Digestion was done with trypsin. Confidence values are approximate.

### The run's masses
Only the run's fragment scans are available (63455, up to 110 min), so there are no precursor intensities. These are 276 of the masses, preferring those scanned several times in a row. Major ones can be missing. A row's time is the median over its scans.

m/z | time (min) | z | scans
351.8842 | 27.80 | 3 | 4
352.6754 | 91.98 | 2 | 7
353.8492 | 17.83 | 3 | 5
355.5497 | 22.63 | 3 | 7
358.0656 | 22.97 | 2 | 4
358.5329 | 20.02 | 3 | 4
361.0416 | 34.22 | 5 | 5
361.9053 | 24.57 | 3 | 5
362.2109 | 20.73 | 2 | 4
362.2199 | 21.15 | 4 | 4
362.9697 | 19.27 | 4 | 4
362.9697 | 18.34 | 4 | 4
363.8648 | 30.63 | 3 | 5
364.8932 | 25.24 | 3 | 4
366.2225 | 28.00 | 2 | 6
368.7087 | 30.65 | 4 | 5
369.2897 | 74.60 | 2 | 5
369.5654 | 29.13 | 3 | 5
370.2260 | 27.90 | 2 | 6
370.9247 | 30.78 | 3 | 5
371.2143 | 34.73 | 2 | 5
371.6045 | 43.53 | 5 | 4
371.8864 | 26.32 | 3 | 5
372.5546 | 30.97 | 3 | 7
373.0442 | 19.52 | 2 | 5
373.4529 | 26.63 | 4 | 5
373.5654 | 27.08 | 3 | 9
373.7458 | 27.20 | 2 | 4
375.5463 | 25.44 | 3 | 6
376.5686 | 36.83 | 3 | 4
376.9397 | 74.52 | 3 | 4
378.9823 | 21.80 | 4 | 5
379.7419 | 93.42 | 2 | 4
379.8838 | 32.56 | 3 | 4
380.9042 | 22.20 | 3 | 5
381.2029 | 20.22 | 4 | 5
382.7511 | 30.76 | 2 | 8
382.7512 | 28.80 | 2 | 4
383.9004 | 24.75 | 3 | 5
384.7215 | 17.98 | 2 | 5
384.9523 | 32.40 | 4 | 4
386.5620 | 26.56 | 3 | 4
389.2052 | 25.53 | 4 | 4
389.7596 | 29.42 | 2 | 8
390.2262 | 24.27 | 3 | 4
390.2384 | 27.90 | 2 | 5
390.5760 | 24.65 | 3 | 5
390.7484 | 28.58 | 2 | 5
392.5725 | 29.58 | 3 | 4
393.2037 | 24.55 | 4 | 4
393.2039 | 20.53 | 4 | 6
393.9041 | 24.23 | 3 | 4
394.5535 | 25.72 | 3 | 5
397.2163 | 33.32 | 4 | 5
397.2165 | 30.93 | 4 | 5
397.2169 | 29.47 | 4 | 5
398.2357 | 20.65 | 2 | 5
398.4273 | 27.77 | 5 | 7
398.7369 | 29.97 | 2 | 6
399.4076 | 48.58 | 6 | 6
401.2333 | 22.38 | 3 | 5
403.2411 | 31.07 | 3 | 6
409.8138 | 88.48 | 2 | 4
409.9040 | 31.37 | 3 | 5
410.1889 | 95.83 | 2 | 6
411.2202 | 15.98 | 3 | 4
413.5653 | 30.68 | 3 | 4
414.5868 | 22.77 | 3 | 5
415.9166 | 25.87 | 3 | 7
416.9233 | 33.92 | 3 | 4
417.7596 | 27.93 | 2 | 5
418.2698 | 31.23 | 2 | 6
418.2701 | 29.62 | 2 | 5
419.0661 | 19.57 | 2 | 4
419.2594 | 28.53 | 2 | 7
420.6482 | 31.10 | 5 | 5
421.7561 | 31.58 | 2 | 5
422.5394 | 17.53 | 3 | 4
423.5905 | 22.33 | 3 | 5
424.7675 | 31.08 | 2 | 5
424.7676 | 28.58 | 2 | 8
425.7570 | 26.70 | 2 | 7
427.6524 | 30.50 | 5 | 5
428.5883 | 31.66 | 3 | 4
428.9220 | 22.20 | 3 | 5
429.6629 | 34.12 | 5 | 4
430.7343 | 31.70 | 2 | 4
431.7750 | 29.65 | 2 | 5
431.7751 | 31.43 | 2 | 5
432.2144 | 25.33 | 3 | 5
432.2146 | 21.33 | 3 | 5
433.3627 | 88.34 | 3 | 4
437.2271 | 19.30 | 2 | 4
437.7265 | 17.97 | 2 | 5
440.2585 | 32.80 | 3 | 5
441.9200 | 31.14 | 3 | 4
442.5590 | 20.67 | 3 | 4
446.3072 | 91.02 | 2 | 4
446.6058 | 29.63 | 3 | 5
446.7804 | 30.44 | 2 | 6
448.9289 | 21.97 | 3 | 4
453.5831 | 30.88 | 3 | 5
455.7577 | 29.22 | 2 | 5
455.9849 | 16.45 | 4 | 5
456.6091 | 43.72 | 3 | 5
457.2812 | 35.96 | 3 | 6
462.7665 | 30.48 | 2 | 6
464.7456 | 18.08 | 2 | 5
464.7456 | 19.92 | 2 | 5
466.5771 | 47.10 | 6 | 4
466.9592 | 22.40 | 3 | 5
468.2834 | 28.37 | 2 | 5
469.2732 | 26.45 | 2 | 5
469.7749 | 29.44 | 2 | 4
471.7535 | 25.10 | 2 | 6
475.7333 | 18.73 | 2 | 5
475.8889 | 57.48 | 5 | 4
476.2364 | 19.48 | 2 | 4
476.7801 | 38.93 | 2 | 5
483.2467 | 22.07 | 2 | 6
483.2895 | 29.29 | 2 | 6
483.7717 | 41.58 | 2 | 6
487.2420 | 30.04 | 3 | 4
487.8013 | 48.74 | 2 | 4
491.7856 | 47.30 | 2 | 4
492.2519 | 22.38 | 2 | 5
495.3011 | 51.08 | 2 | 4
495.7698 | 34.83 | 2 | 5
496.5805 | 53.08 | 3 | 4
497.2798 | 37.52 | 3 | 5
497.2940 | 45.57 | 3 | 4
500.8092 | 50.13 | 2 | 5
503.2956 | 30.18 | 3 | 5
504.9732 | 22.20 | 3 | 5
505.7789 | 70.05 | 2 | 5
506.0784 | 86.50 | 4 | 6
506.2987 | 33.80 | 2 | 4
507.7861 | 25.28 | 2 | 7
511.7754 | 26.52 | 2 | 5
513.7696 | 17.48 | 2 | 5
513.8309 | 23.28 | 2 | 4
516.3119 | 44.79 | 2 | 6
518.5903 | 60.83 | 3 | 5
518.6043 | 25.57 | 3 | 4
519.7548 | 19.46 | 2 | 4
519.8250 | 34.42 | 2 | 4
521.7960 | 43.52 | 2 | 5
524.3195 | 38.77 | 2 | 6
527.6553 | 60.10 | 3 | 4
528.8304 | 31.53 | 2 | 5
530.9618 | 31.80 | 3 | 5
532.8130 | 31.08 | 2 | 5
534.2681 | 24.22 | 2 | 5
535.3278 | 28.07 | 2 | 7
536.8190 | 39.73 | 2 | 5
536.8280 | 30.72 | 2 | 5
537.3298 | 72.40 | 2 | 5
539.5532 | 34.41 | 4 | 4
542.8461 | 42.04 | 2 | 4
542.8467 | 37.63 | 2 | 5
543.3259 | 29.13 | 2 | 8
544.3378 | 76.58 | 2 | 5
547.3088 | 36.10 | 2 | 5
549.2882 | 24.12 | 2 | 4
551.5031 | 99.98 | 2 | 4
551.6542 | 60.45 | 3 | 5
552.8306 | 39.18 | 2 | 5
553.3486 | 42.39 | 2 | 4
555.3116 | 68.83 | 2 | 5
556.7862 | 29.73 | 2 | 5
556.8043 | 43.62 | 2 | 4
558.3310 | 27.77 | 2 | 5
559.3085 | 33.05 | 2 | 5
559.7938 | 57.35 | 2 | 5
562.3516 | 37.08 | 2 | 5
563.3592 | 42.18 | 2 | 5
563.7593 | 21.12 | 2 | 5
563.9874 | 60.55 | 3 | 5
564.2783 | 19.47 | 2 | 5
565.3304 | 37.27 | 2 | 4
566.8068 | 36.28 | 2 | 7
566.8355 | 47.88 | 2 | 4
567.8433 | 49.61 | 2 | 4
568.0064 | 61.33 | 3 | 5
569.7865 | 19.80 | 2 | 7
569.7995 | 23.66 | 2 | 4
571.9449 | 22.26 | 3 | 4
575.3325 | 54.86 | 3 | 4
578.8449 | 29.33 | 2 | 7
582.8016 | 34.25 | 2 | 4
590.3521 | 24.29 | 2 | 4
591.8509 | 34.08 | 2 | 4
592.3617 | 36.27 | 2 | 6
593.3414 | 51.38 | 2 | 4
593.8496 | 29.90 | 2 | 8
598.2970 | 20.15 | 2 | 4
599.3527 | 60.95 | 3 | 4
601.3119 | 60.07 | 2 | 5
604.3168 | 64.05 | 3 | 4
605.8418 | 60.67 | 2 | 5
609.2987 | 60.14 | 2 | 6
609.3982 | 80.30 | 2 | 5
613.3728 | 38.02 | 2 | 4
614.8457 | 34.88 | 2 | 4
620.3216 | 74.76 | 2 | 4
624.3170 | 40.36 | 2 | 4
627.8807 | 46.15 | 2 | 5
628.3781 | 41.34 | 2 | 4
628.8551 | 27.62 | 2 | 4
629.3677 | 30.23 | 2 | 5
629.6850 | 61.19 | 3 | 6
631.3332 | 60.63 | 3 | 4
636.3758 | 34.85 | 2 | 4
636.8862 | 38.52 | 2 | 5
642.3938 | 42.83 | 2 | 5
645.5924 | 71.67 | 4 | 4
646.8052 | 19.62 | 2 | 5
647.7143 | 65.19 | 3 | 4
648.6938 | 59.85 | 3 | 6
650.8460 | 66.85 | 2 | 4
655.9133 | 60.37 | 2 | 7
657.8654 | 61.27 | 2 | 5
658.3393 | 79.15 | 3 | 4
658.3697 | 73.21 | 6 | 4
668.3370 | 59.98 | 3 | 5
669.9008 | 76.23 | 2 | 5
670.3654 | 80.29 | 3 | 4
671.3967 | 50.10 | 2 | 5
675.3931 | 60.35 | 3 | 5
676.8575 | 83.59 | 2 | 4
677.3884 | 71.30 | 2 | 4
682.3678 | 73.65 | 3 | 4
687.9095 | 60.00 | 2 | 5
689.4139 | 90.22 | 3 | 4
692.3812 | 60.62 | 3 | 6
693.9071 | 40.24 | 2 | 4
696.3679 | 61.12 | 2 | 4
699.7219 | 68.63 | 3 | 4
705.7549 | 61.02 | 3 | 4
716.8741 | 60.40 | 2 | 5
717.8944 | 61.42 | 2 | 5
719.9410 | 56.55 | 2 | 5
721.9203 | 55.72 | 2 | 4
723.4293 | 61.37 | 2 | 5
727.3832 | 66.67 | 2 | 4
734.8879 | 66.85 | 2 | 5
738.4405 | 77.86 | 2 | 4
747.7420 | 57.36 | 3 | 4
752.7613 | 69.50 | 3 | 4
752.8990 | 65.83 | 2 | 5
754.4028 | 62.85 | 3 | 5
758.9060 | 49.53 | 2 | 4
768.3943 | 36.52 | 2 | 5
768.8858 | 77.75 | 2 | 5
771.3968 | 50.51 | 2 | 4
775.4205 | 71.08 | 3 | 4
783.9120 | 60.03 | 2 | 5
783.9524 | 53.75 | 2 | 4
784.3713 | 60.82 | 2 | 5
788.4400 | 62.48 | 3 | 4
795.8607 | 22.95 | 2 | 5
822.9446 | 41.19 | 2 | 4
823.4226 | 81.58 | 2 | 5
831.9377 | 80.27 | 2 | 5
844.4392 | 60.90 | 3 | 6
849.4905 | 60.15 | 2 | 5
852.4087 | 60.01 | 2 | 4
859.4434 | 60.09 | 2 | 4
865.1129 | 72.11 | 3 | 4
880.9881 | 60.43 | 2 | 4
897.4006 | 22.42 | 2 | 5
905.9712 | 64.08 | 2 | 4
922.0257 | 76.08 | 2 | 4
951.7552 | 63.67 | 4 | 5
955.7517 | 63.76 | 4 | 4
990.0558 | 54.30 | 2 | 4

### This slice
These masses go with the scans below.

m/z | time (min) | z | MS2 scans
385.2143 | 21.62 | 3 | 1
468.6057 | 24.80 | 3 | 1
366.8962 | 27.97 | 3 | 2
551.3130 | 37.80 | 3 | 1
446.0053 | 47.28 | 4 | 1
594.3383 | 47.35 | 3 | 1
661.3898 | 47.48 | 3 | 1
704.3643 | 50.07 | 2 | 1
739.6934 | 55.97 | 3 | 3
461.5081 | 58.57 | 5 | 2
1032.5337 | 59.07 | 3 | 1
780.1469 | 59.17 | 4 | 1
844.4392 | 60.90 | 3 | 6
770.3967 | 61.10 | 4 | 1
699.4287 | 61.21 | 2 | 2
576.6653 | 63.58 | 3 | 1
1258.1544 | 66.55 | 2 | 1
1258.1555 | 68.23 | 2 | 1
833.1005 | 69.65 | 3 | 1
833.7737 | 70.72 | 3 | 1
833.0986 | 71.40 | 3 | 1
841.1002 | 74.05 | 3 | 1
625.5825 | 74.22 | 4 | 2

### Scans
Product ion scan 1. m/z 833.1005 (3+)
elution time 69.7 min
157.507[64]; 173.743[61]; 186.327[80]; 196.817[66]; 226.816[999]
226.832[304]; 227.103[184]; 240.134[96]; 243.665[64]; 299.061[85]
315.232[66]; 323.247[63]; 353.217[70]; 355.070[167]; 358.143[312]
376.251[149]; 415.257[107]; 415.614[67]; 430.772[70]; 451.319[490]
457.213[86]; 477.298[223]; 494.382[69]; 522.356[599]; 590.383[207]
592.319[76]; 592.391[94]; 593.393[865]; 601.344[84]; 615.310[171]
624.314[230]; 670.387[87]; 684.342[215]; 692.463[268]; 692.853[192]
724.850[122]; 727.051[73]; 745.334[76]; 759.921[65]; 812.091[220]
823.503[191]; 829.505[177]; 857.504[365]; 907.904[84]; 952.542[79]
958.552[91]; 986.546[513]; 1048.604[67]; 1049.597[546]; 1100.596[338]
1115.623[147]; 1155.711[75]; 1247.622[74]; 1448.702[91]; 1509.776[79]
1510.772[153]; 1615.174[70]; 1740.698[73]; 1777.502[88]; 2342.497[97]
What it could be:
1. (tmtpro)-ATID(-h2o)GLENM(ox)NSPEMVAAK(tmtpro) 85%
Labelled peaks: PE internal (227.103); PEM internal (358.143); b1+ (376.251); y1+ (451.319); PEMV internal (457.213); b2+ (477.298); y2+ (522.356); b3+ (590.383); y3+ (593.393); y4+ (692.463); y5+ (823.503); a6+ (829.505); b6+ (857.504); y6+ (952.542); a7+ (958.552); b7+ (986.546); y7+ (1049.597); b8+ (1100.596); b9+ (1247.622); b11+ (1448.702)

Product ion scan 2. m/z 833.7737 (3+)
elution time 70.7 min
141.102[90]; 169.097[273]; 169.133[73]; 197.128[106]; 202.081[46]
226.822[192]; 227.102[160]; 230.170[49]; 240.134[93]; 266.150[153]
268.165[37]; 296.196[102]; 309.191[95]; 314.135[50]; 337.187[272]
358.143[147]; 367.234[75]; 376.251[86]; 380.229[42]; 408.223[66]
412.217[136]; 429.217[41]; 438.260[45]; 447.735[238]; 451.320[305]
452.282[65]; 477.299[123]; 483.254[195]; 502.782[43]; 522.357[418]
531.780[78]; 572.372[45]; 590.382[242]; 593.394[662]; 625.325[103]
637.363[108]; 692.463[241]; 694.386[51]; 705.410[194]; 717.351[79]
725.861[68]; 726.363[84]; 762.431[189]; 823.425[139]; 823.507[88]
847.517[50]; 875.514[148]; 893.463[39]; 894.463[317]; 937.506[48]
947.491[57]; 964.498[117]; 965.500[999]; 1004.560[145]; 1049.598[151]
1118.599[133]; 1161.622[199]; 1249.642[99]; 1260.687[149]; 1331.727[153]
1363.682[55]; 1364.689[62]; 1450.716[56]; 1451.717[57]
Compared with scan 1, this peptide measures about 2.02 Da heavier. The peaks in common include that scan's b2+, b3+, y1+, y2+, y3+, y4+, y5+ and y7+. Shifted by that mass: that scan's b9+ to 1249.642, b11+ to 1450.716.
What it could be:
1. (tmtpro)-ATIDGLENMNSPEMVAAK(tmtpro) 99%
Labelled peaks: SPE internal (314.135); PEM internal (358.143); b1+ (376.251); y1+ (451.320); b2+ (477.299); y2+ (522.357); b3-H2O+ (572.372); b3+ (590.382); y3+ (593.394); y4+ (692.463); b4+ (705.410); b5+ (762.431); y5+ (823.507); a6+ (847.517); b6+ (875.514); b7+ (1004.560); y7+ (1049.598); b8+ (1118.599); b9+ (1249.642); b10+ (1363.682); y10-NH3+ (1364.689); b11+ (1450.716); b11+ isotope (1451.717)

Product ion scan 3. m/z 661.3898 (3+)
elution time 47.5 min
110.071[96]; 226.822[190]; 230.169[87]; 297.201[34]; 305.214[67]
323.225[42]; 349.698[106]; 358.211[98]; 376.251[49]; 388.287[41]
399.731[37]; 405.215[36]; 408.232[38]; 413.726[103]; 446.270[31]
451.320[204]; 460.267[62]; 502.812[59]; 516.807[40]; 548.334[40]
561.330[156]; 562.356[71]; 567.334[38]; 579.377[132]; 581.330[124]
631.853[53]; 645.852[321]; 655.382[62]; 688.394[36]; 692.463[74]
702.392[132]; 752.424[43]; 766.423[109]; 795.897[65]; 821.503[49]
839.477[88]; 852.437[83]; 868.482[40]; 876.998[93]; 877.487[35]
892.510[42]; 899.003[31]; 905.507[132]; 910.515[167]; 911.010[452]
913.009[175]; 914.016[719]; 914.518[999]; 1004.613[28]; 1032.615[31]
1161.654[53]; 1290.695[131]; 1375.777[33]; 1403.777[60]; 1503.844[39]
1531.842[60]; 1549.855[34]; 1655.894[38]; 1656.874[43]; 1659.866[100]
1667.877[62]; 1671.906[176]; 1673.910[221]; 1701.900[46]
What it could be:
1. (tmtpro)-TRTQQIEELQK(tmtpro) 99%
Labelled peaks: tag ion (305.214); y1+ (451.320); b5++ (460.267); b6++ (516.807); b2+ (562.356); y2+ (579.377); b7++ (581.330); b8++ (645.852); prec-H2O+++ (655.382); y3+ (692.463); b9++ (702.392); b10++ (766.423); y4+ (821.503); a6+ (1004.613); b6+ (1032.615); b7+ (1161.654); b8+ (1290.695); a9+ (1375.777); b9+ (1403.777); a10+ (1503.844); b10+ (1531.842)

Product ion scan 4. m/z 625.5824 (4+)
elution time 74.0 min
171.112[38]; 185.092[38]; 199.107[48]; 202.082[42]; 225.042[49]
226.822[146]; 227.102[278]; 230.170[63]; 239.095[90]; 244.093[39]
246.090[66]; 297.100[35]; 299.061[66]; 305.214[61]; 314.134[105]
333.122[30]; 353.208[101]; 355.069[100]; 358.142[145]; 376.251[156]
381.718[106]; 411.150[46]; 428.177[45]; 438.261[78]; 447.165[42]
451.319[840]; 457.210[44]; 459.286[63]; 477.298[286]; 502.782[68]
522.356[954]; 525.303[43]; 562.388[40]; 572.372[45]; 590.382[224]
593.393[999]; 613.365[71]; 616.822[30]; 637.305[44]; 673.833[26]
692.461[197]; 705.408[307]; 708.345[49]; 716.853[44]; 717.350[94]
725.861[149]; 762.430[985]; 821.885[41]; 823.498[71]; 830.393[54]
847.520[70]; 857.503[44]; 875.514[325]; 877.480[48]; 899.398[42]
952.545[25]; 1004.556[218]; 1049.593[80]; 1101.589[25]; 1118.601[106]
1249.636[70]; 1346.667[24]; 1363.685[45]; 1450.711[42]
The same neutral mass as scan 2, in a different charge state, but 3 min later. Recurring here: that scan's b10+, b11+, y1+, y2+, y3+, y4+, y5+ and y7+.
What it could be:
1. (tmtpro)-ATIDGLENMNSPEMVAAK(tmtpro) 99%
Labelled peaks: GL internal (171.112); SP internal (185.092); PE-CO internal (199.107); NS internal (202.082); PE internal (227.102); EN internal (244.093); NM internal (246.090); tag ion (305.214); SPE internal (314.134); MNS internal (333.122); PEM internal (358.142); b1+ (376.251); NSPE internal (428.177); NMNS internal (447.165); y1+ (451.319); PEMV internal (457.210); b2-H2O+ (459.286); b2+ (477.298); y2+ (522.356); y7++ (525.303); a3+ (562.388); b3-H2O+ (572.372); b3+ (590.382); y3+ (593.393); y4+ (692.461); b4+ (705.408); b5+ (762.430); y5+ (823.498); a6+ (847.520); b6-H2O+ (857.503); b6+ (875.514); y6+ (952.545); b7+ (1004.556); y7+ (1049.593); b8+ (1118.601); b9+ (1249.636); b10-NH3+ (1346.667); b10+ (1363.685); b11+ (1450.711)

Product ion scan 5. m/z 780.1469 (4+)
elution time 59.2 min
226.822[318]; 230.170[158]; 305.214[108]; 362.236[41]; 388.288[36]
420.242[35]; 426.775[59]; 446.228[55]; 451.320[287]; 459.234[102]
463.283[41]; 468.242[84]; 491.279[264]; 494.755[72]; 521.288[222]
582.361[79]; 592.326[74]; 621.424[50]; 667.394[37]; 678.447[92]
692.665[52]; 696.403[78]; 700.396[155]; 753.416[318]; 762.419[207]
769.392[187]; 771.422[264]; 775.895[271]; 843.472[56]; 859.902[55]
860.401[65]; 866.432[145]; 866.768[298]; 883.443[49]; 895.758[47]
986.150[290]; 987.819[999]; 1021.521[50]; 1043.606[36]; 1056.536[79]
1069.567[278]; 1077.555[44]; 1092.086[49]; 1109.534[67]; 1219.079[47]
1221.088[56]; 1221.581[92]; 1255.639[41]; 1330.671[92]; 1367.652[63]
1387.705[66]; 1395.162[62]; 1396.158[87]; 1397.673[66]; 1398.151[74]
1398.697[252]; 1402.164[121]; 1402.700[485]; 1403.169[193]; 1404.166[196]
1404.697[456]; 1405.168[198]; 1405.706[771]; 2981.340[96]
What it could be:
1. (tmtpro)-TDAQNTAAYIGNGDRAETYTGGLK(tmtpro) plus a sodium ion in place of a proton (+21.982 Da), site not determined 40%
Labelled peaks: tag ion (305.214); y1+ (451.320); b2+ (521.288); b3+ (592.326); y3+ (621.424); y4+ (678.447); y10++ (700.396); prec-NH3++++ (775.895); y22+++ (866.432); y22+++ isotope (866.768); y7+ (1043.606); y17++ (1056.536); b8+ (1077.555)

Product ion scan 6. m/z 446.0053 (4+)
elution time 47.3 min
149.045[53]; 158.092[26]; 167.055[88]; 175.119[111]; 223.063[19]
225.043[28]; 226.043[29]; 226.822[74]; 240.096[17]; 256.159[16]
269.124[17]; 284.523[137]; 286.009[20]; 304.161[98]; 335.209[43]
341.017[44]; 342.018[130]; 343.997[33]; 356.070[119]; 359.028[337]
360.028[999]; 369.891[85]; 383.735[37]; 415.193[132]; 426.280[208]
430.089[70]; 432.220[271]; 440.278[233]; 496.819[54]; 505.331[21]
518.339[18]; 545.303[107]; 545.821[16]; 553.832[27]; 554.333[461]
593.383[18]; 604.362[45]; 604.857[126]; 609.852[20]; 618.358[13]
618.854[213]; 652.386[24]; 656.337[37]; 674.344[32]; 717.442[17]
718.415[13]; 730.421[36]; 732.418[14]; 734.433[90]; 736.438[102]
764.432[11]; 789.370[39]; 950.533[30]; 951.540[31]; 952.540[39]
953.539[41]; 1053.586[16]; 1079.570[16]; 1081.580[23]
What it could be:
1. (tmtpro)-AHRPIIDELQER 99%
Labelled peaks: y1-NH3+ (158.092); y1+ (175.119); b4+++ (256.159); y2+ (304.161); b3++ (335.209); b7+++ (369.891); b4++ (383.735); y3-NH3+ (415.193); y3+ (432.220); b5++ (440.278); b6++ (496.819); y4+ (545.303); b7-NH3++ (545.821); b7++ (554.333); b8-H2O++ (609.852); b8++ (618.854); b3-NH3+ (652.386); y5-H2O+ (656.337); y5+ (674.344); b10-H2O++ (730.421); y6+ (789.370)

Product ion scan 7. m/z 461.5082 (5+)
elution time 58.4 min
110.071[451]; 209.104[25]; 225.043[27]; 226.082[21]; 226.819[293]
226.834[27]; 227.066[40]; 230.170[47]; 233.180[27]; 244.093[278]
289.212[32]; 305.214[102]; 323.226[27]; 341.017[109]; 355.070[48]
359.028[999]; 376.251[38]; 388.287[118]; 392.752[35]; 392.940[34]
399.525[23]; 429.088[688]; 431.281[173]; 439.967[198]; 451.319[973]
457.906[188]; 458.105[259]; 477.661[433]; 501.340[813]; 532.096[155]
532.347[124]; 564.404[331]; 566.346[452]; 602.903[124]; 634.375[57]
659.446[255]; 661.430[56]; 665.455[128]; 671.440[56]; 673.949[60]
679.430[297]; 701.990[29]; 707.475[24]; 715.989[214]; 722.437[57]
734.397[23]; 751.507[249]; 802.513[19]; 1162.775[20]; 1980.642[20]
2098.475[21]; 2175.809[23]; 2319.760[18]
What it could be:
1. (tmtpro)-RK(tmtpro)PTIIIAHTLK(tmtpro) 99%
Labelled peaks: immonium H (110.071); AH internal (209.104); tag ion (305.214); y4-H2O++ (392.752); b6+++ (439.967); y1+ (451.319); prec-H2O^5 (457.906); prec-NH3^5 (458.105); b7+++ (477.661); b8+++ (501.340); y2+ (564.404); b5++ (602.903); b6++ (659.446); y3+ (665.455); b7-NH3++ (707.475); b7++ (715.989); b8++ (751.507); y4+ (802.513)

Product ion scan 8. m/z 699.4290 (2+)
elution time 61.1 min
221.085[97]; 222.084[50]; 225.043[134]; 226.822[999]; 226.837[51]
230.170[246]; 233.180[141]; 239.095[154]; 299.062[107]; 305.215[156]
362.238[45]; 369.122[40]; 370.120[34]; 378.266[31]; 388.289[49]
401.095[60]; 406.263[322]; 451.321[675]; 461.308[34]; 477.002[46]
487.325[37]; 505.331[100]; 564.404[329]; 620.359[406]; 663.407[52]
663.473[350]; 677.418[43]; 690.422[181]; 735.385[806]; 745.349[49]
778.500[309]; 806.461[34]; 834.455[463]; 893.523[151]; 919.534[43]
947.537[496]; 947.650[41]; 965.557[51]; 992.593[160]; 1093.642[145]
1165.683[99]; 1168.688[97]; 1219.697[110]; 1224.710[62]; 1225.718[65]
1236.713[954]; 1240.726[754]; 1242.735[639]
What it could be:
1. (tmtpro)-TVDDVLK(tmtpro) 99%
Labelled peaks: tag ion (305.215); a1+ (378.266); b1+ (406.263); y1+ (451.321); b2-H2O+ (487.325); b2+ (505.331); y2+ (564.404); b3+ (620.359); y3+ (663.473); prec-H2O++ (690.422); b4+ (735.385); y4+ (778.500); a5+ (806.461); b5+ (834.455); y5+ (893.523); b6+ (947.537); y6+ (992.593)

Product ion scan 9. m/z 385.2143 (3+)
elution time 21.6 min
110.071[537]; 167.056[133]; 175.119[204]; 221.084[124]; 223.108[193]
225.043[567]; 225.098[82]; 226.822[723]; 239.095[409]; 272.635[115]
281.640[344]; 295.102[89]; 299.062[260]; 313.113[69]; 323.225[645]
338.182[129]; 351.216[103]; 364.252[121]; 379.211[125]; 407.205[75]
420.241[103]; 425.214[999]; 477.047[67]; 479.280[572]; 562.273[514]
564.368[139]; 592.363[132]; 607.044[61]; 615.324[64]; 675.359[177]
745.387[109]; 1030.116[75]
What it could be:
1. (tmtpro)-SSIHSYR 70%
2. (tmtpro)-SSLHYSR 30%
Different peptides fit this precursor.
Labelled peaks, assuming the first: immonium H (110.071); y1+ (175.119); HS internal (225.098); y4-H2O++ (272.635); y4++ (281.640); y2+ (338.182); a1+ (364.252); prec-H2O+++ (379.211); y3-H2O+ (407.205); y3+ (425.214); b2+ (479.280); y4+ (562.273); a3+ (564.368); b3+ (592.363); y5+ (675.359)

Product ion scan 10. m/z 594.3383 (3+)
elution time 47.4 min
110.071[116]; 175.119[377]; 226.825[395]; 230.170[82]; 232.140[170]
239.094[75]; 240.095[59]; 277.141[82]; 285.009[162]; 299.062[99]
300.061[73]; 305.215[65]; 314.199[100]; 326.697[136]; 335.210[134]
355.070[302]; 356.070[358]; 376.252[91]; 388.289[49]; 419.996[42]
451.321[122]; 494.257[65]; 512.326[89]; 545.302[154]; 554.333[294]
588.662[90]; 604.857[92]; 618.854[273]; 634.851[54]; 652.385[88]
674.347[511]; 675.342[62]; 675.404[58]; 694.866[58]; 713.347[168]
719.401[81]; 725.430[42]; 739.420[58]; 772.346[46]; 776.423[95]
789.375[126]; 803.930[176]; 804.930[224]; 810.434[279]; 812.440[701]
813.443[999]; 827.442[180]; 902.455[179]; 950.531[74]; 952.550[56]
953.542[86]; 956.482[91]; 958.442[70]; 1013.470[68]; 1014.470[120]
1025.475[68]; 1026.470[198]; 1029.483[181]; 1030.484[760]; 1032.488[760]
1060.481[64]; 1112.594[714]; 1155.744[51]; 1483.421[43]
Same neutral mass as scan 6, in a different charge state and at about the same time. Recurring here: scan 6's b3++, b7++, b8++, y1+, y4+, y5+ and y6+.
What it could be:
1. (tmtpro)-AHRPIIDELQER 99%
Labelled peaks: immonium H (110.071); y1+ (175.119); tag ion (305.215); b3-NH3++ (326.697); b3++ (335.210); b1+ (376.252); y4+ (545.302); b7++ (554.333); prec-NH3+++ (588.662); b8++ (618.854); y10++ (634.851); b3-NH3+ (652.385); y5+ (674.347); y11-NH3++ (694.866); b10++ (739.420); y6-NH3+ (772.346); y6+ (789.375); y7+ (902.455); y9+ (1112.594)

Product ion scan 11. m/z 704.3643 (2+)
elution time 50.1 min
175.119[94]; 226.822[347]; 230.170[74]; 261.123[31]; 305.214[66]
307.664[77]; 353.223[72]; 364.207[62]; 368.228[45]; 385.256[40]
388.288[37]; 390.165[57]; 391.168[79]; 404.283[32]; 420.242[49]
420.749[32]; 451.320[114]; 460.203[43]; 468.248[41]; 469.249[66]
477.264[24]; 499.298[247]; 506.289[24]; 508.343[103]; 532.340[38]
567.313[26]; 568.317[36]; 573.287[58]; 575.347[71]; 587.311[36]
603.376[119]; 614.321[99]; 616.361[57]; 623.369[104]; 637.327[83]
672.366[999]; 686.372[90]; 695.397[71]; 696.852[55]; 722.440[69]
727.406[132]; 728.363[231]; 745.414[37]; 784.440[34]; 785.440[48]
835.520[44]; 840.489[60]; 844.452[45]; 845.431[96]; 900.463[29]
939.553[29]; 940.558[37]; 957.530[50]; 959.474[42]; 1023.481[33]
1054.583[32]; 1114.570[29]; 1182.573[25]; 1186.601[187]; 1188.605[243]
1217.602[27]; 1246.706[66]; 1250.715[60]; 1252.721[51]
What it could be:
1. (tmtpro)-M(ox)LDGGDNPLR 99%
Labelled peaks: y1+ (175.119); tag ion (305.214); y5++ (307.664); y3-NH3+ (368.228); y3+ (385.256); y4+ (499.298); y5+ (614.321); b3-CH4SO+ (616.361); prec-CH4SO++ (672.366); y7+ (728.363); b6-CH4SO+ (845.431); b7-CH4SO+ (959.474); b7+ (1023.481)

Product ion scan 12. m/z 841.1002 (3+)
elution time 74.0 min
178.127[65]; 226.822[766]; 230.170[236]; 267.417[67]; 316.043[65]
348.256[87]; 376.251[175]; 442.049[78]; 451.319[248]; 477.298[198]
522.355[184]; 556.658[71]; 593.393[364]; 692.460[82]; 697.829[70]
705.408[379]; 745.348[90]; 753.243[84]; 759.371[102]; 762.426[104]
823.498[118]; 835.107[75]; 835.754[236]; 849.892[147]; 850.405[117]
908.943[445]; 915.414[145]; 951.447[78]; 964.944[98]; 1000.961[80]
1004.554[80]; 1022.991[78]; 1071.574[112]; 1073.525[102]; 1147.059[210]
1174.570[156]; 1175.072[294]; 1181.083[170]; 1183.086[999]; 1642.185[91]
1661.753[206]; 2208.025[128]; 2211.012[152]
Against scan 4, this peptide measures about 21.98 Da heavier. Shared peaks include that scan's b4+, b5+, b7+, y1+, y2+, y3+, y4+ and y5+. Moved by the same mass: scan 4's y7+ to 1071.574.
What it could be:
1. (tmtpro)-ATIDGLENMNSPEMVAAK(tmtpro) + a sodium ion in place of a proton (+21.982 Da) (site open) 90%
Labelled peaks: a1+ (348.256); b1+ (376.251); y1+ (451.319); b2+ (477.298); y2+ (522.355); y3+ (593.393); y4+ (692.460); b4+ (705.408); y11++ (759.371); b5+ (762.426); y5+ (823.498); y14++ (908.943); b7+ (1004.554); y16++ (1022.991); y7+ (1071.574); y17++ (1073.525)

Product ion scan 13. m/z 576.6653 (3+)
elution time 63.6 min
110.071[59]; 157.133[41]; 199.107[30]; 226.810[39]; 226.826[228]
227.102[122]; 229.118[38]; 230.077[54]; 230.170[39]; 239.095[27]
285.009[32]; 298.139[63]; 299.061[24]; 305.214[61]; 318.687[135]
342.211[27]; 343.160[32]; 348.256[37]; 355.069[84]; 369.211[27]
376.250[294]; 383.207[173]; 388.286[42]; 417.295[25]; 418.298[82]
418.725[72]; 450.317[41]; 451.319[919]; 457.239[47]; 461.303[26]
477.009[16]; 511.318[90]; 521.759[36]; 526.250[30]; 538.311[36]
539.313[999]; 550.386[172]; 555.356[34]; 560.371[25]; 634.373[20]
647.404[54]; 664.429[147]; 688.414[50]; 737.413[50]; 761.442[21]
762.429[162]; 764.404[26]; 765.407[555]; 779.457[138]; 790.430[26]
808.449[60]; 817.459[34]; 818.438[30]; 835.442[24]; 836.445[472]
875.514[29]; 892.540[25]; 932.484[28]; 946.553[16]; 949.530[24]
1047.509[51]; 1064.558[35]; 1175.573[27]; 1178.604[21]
What it could be:
1. (tmtpro)-AYPEALDNVK(tmtpro) 99%
Labelled peaks: PE-CO internal (199.107); PE internal (227.102); LD internal (229.118); DN internal (230.077); PEA internal (298.139); tag ion (305.214); LDN internal (343.160); a1+ (348.256); b1+ (376.250); y1+ (451.319); a2+ (511.318); PEALD internal (526.250); b2+ (539.313); y2+ (550.386); y3-NH3+ (647.404); y3+ (664.429); a4+ (737.413); y4-H2O+ (761.442); y4-NH3+ (762.429); b4+ (765.407); y4+ (779.457); a5+ (808.449); b5-H2O+ (818.438); b5+ (836.445); y5-NH3+ (875.514); y5+ (892.540); y6-NH3+ (946.553); b6+ (949.530); b7+ (1064.558); b8+ (1178.604)
Probably mixed in: (tmtpro)-LHQDDEIGMLVR (3+), giving b2+ (555.356); y6+ (688.414); y7+ (817.459); y8+ (932.484); y9+ (1047.509); y10+ (1175.573)

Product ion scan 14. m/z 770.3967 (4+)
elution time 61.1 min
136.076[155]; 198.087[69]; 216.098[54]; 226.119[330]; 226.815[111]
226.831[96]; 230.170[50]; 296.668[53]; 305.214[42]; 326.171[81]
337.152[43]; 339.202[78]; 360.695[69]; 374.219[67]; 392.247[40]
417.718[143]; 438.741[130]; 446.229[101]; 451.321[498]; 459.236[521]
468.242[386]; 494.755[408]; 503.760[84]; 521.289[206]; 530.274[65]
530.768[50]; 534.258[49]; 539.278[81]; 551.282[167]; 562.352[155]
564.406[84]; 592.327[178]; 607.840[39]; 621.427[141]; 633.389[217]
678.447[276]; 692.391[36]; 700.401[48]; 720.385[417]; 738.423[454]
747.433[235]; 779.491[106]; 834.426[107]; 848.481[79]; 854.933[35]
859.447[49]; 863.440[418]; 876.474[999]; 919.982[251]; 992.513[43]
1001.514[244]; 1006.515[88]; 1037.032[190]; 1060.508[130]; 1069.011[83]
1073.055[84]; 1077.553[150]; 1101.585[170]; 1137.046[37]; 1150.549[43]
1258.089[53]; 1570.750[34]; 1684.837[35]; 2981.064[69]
What it could be:
1. (tmtpro)-TDAQNTAAYIGN(-nh3)GDRAETYTGGLK(tmtpro) 70%
Labelled peaks: immonium Y (136.076); TGG-H2O internal (198.087); TGG internal (216.098); tag ion (305.214); y1+ (451.321); b2+ (521.289); y2+ (564.406); b3+ (592.327); y3+ (621.427); y4+ (678.447); a4+ (692.391); y10++ (700.401); b4+ (720.385); y5+ (779.491); b5+ (834.426); y14-NH3++ (854.933); y14++ (863.440); y15++ (919.982); y16-H2O++ (992.513); y16++ (1001.514); b7+ (1006.515); y17++ (1037.032); b18++ (1069.011); b8+ (1077.553); b19++ (1150.549); b22++ (1258.089)

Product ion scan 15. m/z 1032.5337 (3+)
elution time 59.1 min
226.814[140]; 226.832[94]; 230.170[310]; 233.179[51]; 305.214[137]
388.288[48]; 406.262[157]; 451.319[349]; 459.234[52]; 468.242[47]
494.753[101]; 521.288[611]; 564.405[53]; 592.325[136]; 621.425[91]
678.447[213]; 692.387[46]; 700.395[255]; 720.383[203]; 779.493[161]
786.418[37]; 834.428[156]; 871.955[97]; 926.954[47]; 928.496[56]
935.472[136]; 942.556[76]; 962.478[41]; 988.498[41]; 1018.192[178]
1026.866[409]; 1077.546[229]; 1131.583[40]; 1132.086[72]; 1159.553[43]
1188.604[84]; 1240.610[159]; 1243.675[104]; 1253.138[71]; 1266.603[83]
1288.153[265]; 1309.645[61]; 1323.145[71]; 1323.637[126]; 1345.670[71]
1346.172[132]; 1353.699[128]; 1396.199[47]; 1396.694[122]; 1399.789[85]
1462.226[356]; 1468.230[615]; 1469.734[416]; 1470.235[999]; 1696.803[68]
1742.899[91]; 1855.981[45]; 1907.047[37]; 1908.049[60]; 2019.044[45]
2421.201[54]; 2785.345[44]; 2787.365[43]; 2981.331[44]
What it could be:
1. (tmtpro)-TDAQNTAAYIGNGDRAETYTGGLK(tmtpro) 99%
Labelled peaks: tag ion (305.214); b1+ (406.262); y1+ (451.319); b2+ (521.288); y2+ (564.405); b3+ (592.325); y3+ (621.425); y4+ (678.447); a4+ (692.387); y10++ (700.395); b4+ (720.383); y5+ (779.493); y12++ (786.418); b5+ (834.428); y14++ (871.955); b15++ (926.954); y15++ (928.496); b6+ (935.472); y6+ (942.556); b16++ (962.478); b7-H2O+ (988.498); prec-NH3+++ (1026.866); b8+ (1077.546); y19++ (1131.583); y19++ isotope (1132.086); y20++ (1188.604); b9+ (1240.610); y9+ (1243.675); b22++ (1266.603); y22++ (1288.153); b23++ (1323.145); b23++ isotope (1323.637); y23++ (1345.670); y23++ isotope (1346.172); b10+ (1353.699); y10+ (1399.789); b14+ (1696.803); y14+ (1742.899); y15+ (1855.981); y16+ (2019.044)

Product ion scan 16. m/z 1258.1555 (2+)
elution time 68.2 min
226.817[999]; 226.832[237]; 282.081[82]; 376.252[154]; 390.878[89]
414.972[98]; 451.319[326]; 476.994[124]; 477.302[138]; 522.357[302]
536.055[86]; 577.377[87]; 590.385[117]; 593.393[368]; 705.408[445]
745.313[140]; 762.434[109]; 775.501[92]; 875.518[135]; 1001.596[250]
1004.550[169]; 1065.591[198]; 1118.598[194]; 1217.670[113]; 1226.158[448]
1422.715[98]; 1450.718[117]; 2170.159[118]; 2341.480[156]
Compared with scan 4, this peptide measures about 16.00 Da heavier. Shared peaks include that scan's b5+, b6+, b7+, b8+, b11+, y1+, y2+ and y3+. Moved by the same mass: that scan's y7+ to 1065.591.
What it could be:
1. (tmtpro)-ATIDGLENMNSPEM(ox)VAAK(tmtpro) 99%
Labelled peaks: b1+ (376.252); y1+ (451.319); b2+ (477.302); y2+ (522.357); b3+ (590.385); y3+ (593.393); b4+ (705.408); b5+ (762.434); y5-CH4SO+ (775.501); b6+ (875.518); y7-CH4SO+ (1001.596); b7+ (1004.550); y7+ (1065.591); b8+ (1118.598); prec-CH4SO++ (1226.158); a11+ (1422.715); b11+ (1450.718)

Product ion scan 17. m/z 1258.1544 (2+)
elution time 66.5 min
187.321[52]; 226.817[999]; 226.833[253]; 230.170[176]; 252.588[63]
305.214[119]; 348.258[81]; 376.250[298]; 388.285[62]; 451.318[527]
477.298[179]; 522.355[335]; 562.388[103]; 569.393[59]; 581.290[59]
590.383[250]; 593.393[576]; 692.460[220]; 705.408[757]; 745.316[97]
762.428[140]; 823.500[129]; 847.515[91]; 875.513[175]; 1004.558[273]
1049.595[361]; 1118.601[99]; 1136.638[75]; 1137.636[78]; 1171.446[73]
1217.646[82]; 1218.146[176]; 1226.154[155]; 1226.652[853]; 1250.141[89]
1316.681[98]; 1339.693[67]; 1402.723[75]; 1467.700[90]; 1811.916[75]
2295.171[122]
Same precursor as scan 16, but 2 min earlier. A modification may sit on another residue here, which would move the fragments between the two sites. Recurring here: scan 16's b4+, b5+, b6+, b7+, b8+, y1+, y2+ and y3+.
What it could be:
1. (tmtpro)-ATIDGLENM(ox)NSPEMVAAK(tmtpro) 99%
Labelled peaks: tag ion (305.214); a1+ (348.258); b1+ (376.250); y1+ (451.318); b2+ (477.298); y2+ (522.355); a3+ (562.388); b3+ (590.383); y3+ (593.393); y4+ (692.460); b4+ (705.408); b5+ (762.428); y5+ (823.500); a6+ (847.515); b6+ (875.513); b7+ (1004.558); y7+ (1049.595); b8+ (1118.601); prec-CH4SO++ (1226.154)

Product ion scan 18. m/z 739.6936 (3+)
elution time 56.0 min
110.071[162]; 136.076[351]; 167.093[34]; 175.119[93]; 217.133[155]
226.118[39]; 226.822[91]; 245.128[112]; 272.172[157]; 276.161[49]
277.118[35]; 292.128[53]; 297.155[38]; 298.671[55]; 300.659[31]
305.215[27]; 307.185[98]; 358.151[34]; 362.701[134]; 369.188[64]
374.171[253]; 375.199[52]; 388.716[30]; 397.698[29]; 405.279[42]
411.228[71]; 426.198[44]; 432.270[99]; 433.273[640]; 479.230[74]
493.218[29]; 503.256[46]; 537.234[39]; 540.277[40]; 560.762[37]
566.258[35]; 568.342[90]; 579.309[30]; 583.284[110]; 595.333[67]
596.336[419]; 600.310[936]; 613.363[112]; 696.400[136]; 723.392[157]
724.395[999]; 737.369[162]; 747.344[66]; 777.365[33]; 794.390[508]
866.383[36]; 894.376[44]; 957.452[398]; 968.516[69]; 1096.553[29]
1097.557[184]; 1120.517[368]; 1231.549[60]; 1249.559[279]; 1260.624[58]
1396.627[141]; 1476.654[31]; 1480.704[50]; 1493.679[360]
What it could be:
1. (tmtpro)-QYQPFEYYGHPQAER 99%
Labelled peaks: immonium H (110.071); immonium Y (136.076); y1+ (175.119); PF-CO internal (217.133); QP internal (226.118); PF internal (245.128); FE internal (277.118); YQ internal (292.128); PQA internal (297.155); y5++ (300.659); tag ion (305.215); YGH internal (358.151); y6++ (369.188); PFE internal (374.171); y3+ (375.199); y7++ (397.698); a1+ (405.279); PQAE internal (426.198); b1+ (433.273); y8++ (479.230); y4+ (503.256); PFEY internal (537.234); y9++ (560.762); a2+ (568.342); b2-NH3+ (579.309); y5-NH3+ (583.284); b2+ (596.336); y5+ (600.310); a3+ (696.400); b3+ (724.395); y6+ (737.369); y12++ (747.344); y7-NH3+ (777.365); y7+ (794.390); y8+ (957.452); b5+ (968.516); b6+ (1097.557); y9+ (1120.517); y10-H2O+ (1231.549); y10+ (1249.559); b7+ (1260.624); y11+ (1396.627); y12-NH3+ (1476.654); b9+ (1480.704); y12+ (1493.679)

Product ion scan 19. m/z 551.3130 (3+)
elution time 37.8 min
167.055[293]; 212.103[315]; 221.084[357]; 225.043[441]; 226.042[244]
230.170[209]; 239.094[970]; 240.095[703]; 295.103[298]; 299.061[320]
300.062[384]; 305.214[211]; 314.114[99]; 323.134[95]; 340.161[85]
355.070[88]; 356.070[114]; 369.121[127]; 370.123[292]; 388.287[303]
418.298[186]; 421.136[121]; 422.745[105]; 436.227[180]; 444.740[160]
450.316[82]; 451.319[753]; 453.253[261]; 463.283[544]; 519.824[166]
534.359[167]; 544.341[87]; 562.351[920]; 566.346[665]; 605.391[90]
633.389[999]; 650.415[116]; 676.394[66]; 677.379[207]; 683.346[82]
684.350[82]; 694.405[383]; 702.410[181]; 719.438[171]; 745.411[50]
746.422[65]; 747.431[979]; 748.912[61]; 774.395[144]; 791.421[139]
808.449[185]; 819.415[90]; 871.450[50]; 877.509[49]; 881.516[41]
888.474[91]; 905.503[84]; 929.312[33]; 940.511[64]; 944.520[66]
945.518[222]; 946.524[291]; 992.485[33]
What it could be:
1. (tmtpro)-GTVANPNQDK(tmtpro) 99%
Labelled peaks: NP internal (212.103); tag ion (305.214); PNQ internal (340.161); y5-NH3++ (444.740); y1+ (451.319); y5++ (453.253); b2+ (463.283); a3+ (534.359); b3-H2O+ (544.341); b3+ (562.351); y2+ (566.346); a4+ (605.391); b4+ (633.389); y3-H2O+ (676.394); y3-NH3+ (677.379); y3+ (694.405); a5+ (719.438); b5+ (747.431); y4-NH3+ (791.421); y4+ (808.449); y5-NH3+ (888.474); y5+ (905.503); b7-H2O+ (940.511)

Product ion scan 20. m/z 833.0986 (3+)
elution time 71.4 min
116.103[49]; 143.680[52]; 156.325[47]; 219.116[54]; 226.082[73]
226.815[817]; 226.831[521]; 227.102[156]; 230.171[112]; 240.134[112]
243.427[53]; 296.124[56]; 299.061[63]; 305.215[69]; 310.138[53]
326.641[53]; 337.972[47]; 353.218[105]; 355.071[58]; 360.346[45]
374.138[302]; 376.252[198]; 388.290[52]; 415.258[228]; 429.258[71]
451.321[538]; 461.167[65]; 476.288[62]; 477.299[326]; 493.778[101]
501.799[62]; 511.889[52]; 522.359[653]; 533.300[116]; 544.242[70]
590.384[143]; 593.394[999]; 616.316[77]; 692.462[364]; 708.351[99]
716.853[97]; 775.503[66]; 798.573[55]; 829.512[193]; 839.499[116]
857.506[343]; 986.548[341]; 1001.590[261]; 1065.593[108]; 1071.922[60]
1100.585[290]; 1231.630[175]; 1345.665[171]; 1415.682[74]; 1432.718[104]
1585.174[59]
The same precursor as scan 1, but 2 min later. A modification may sit on another residue here, which would move the fragments between the two sites. The peaks in common include scan 1's b3+, b6+, b7+, b8+, y1+, y2+, y3+ and y4+.
What it could be:
1. (tmtpro)-ATID(-h2o)GLENMNSPEM(ox)VAAK(tmtpro) 85%
Labelled peaks: PE internal (227.102); tag ion (305.215); PEM(ox) internal (374.138); b1+ (376.252); y1+ (451.321); SPEM(ox) internal (461.167); b2+ (477.299); y2+ (522.359); y7++ (533.300); PEM(ox)VA internal (544.242); b3+ (590.384); y3+ (593.394); y4+ (692.462); y5-CH4SO+ (775.503); a6+ (829.512); y5+ (839.499); b6+ (857.506); b7+ (986.548); y7-CH4SO+ (1001.590); y7+ (1065.593); b8+ (1100.585); b9+ (1231.630); b10+ (1345.665); b11-NH3+ (1415.682); b11+ (1432.718)

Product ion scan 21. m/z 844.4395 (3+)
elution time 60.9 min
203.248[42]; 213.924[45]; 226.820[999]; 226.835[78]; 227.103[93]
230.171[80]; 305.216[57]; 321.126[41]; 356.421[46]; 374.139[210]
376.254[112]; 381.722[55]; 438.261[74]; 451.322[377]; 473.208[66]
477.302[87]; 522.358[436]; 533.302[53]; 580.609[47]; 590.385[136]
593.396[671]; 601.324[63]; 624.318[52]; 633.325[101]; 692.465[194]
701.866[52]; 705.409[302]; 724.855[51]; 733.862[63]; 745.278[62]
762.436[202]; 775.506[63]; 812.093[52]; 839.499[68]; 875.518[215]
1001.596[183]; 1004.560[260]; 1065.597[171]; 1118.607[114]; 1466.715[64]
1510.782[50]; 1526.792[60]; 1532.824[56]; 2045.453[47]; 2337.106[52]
Compared with scan 16, this peptide measures about 16.00 Da heavier. Shared peaks include scan 16's b5+, b6+, b7+, b8+, y1+, y2+, y3+ and y7+. Shifted by that mass: scan 16's b11+ to 1466.715.
What it could be:
1. (tmtpro)-ATIDGLENM(ox)NSPEM(ox)VAAK(tmtpro) 99%
Labelled peaks: PE internal (227.103); tag ion (305.216); PEM(ox) internal (374.139); b1+ (376.254); y1+ (451.322); PEM(ox)V internal (473.208); b2+ (477.302); y2+ (522.358); y7++ (533.302); b3+ (590.385); y3+ (593.396); y4+ (692.465); b4+ (705.409); b5+ (762.436); y5-CH4SO+ (775.506); y5+ (839.499); b6+ (875.518); y7-CH4SO+ (1001.596); b7+ (1004.560); y7+ (1065.597); b8+ (1118.607); b11+ (1466.715)

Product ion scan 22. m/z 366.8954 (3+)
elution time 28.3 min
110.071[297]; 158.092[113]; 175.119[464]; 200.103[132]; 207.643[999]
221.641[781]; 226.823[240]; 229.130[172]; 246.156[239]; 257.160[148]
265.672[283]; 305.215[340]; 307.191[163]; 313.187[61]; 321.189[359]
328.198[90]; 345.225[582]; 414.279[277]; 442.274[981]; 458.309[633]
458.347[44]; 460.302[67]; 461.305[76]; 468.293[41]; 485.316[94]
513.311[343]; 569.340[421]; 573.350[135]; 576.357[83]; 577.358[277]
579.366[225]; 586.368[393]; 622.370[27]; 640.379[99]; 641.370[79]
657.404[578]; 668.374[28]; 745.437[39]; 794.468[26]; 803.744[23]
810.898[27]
What it could be:
1. (tmtpro)-HAQIVAR 99%
Labelled peaks: immonium H (110.071); y1-NH3+ (158.092); y1+ (175.119); AQ internal (200.103); b1++ (221.641); y2-NH3+ (229.130); y2+ (246.156); b2++ (257.160); tag ion (305.215); AQI internal (313.187); b3++ (321.189); y3-NH3+ (328.198); y3+ (345.225); a1+ (414.279); b1+ (442.274); y4+ (458.309); a2+ (485.316); b2+ (513.311); y5-NH3+ (569.340); y5+ (586.368); y6-NH3+ (640.379); b3+ (641.370); y6+ (657.404)

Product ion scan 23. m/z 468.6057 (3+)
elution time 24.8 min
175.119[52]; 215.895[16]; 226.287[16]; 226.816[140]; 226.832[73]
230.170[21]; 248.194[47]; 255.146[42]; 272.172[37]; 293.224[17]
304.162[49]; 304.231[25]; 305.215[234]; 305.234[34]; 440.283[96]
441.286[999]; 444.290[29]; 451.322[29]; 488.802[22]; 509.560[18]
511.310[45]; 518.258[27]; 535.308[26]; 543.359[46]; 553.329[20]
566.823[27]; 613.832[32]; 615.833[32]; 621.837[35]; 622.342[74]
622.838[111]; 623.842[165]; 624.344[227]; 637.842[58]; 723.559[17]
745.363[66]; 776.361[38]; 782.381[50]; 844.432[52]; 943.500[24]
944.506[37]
What it could be:
1. (tmtpro)-RVVGSSNQPR 90%
Labelled peaks: y1+ (175.119); y2-NH3+ (255.146); y2+ (272.172); tag ion (305.215); b2-NH3+ (543.359); b8++ (566.823); y7+ (745.363); y8+ (844.432); y9+ (943.500)

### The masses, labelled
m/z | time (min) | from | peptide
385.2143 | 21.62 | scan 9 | (tmtpro)-SSIHSYR (uncertain)
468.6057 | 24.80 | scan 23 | (tmtpro)-RVVGSSNQPR
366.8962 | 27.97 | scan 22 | (tmtpro)-HAQIVAR
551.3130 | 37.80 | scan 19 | (tmtpro)-GTVANPNQDK(tmtpro)
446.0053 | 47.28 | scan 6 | (tmtpro)-AHRPIIDELQER
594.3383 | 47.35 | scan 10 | (tmtpro)-AHRPIIDELQER
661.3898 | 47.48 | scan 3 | (tmtpro)-TRTQQIEELQK(tmtpro)
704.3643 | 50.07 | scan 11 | (tmtpro)-M(ox)LDGGDNPLR
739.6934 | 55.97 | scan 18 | (tmtpro)-QYQPFEYYGHPQAER
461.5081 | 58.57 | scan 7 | (tmtpro)-RK(tmtpro)PTIIIAHTLK(tmtpro)
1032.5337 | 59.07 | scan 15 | (tmtpro)-TDAQNTAAYIGNGDRAETYTGGLK(tmtpro)
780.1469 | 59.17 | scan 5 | (tmtpro)-TDAQNTAAYIGNGDRAETYTGGLK(tmtpro) + a sodium ion in place of a proton (+21.982 Da) (site open) (only a guess)
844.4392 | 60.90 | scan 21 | (tmtpro)-ATIDGLENM(ox)NSPEM(ox)VAAK(tmtpro)
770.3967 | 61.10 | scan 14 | (tmtpro)-TDAQNTAAYIGN(-nh3)GDRAETYTGGLK(tmtpro) (uncertain)
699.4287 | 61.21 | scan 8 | (tmtpro)-TVDDVLK(tmtpro)
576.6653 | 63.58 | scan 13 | (tmtpro)-AYPEALDNVK(tmtpro)
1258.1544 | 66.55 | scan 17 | (tmtpro)-ATIDGLENM(ox)NSPEMVAAK(tmtpro)
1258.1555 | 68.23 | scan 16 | (tmtpro)-ATIDGLENMNSPEM(ox)VAAK(tmtpro)
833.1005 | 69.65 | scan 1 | (tmtpro)-ATID(-h2o)GLENM(ox)NSPEMVAAK(tmtpro)
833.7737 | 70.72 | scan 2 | (tmtpro)-ATIDGLENMNSPEMVAAK(tmtpro)
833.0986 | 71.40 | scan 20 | (tmtpro)-ATID(-h2o)GLENMNSPEM(ox)VAAK(tmtpro)
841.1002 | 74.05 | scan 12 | (tmtpro)-ATIDGLENMNSPEMVAAK(tmtpro) and a sodium ion in place of a proton (+21.982 Da), position not fixed by the fragments
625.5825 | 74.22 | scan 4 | (tmtpro)-ATIDGLENMNSPEMVAAK(tmtpro)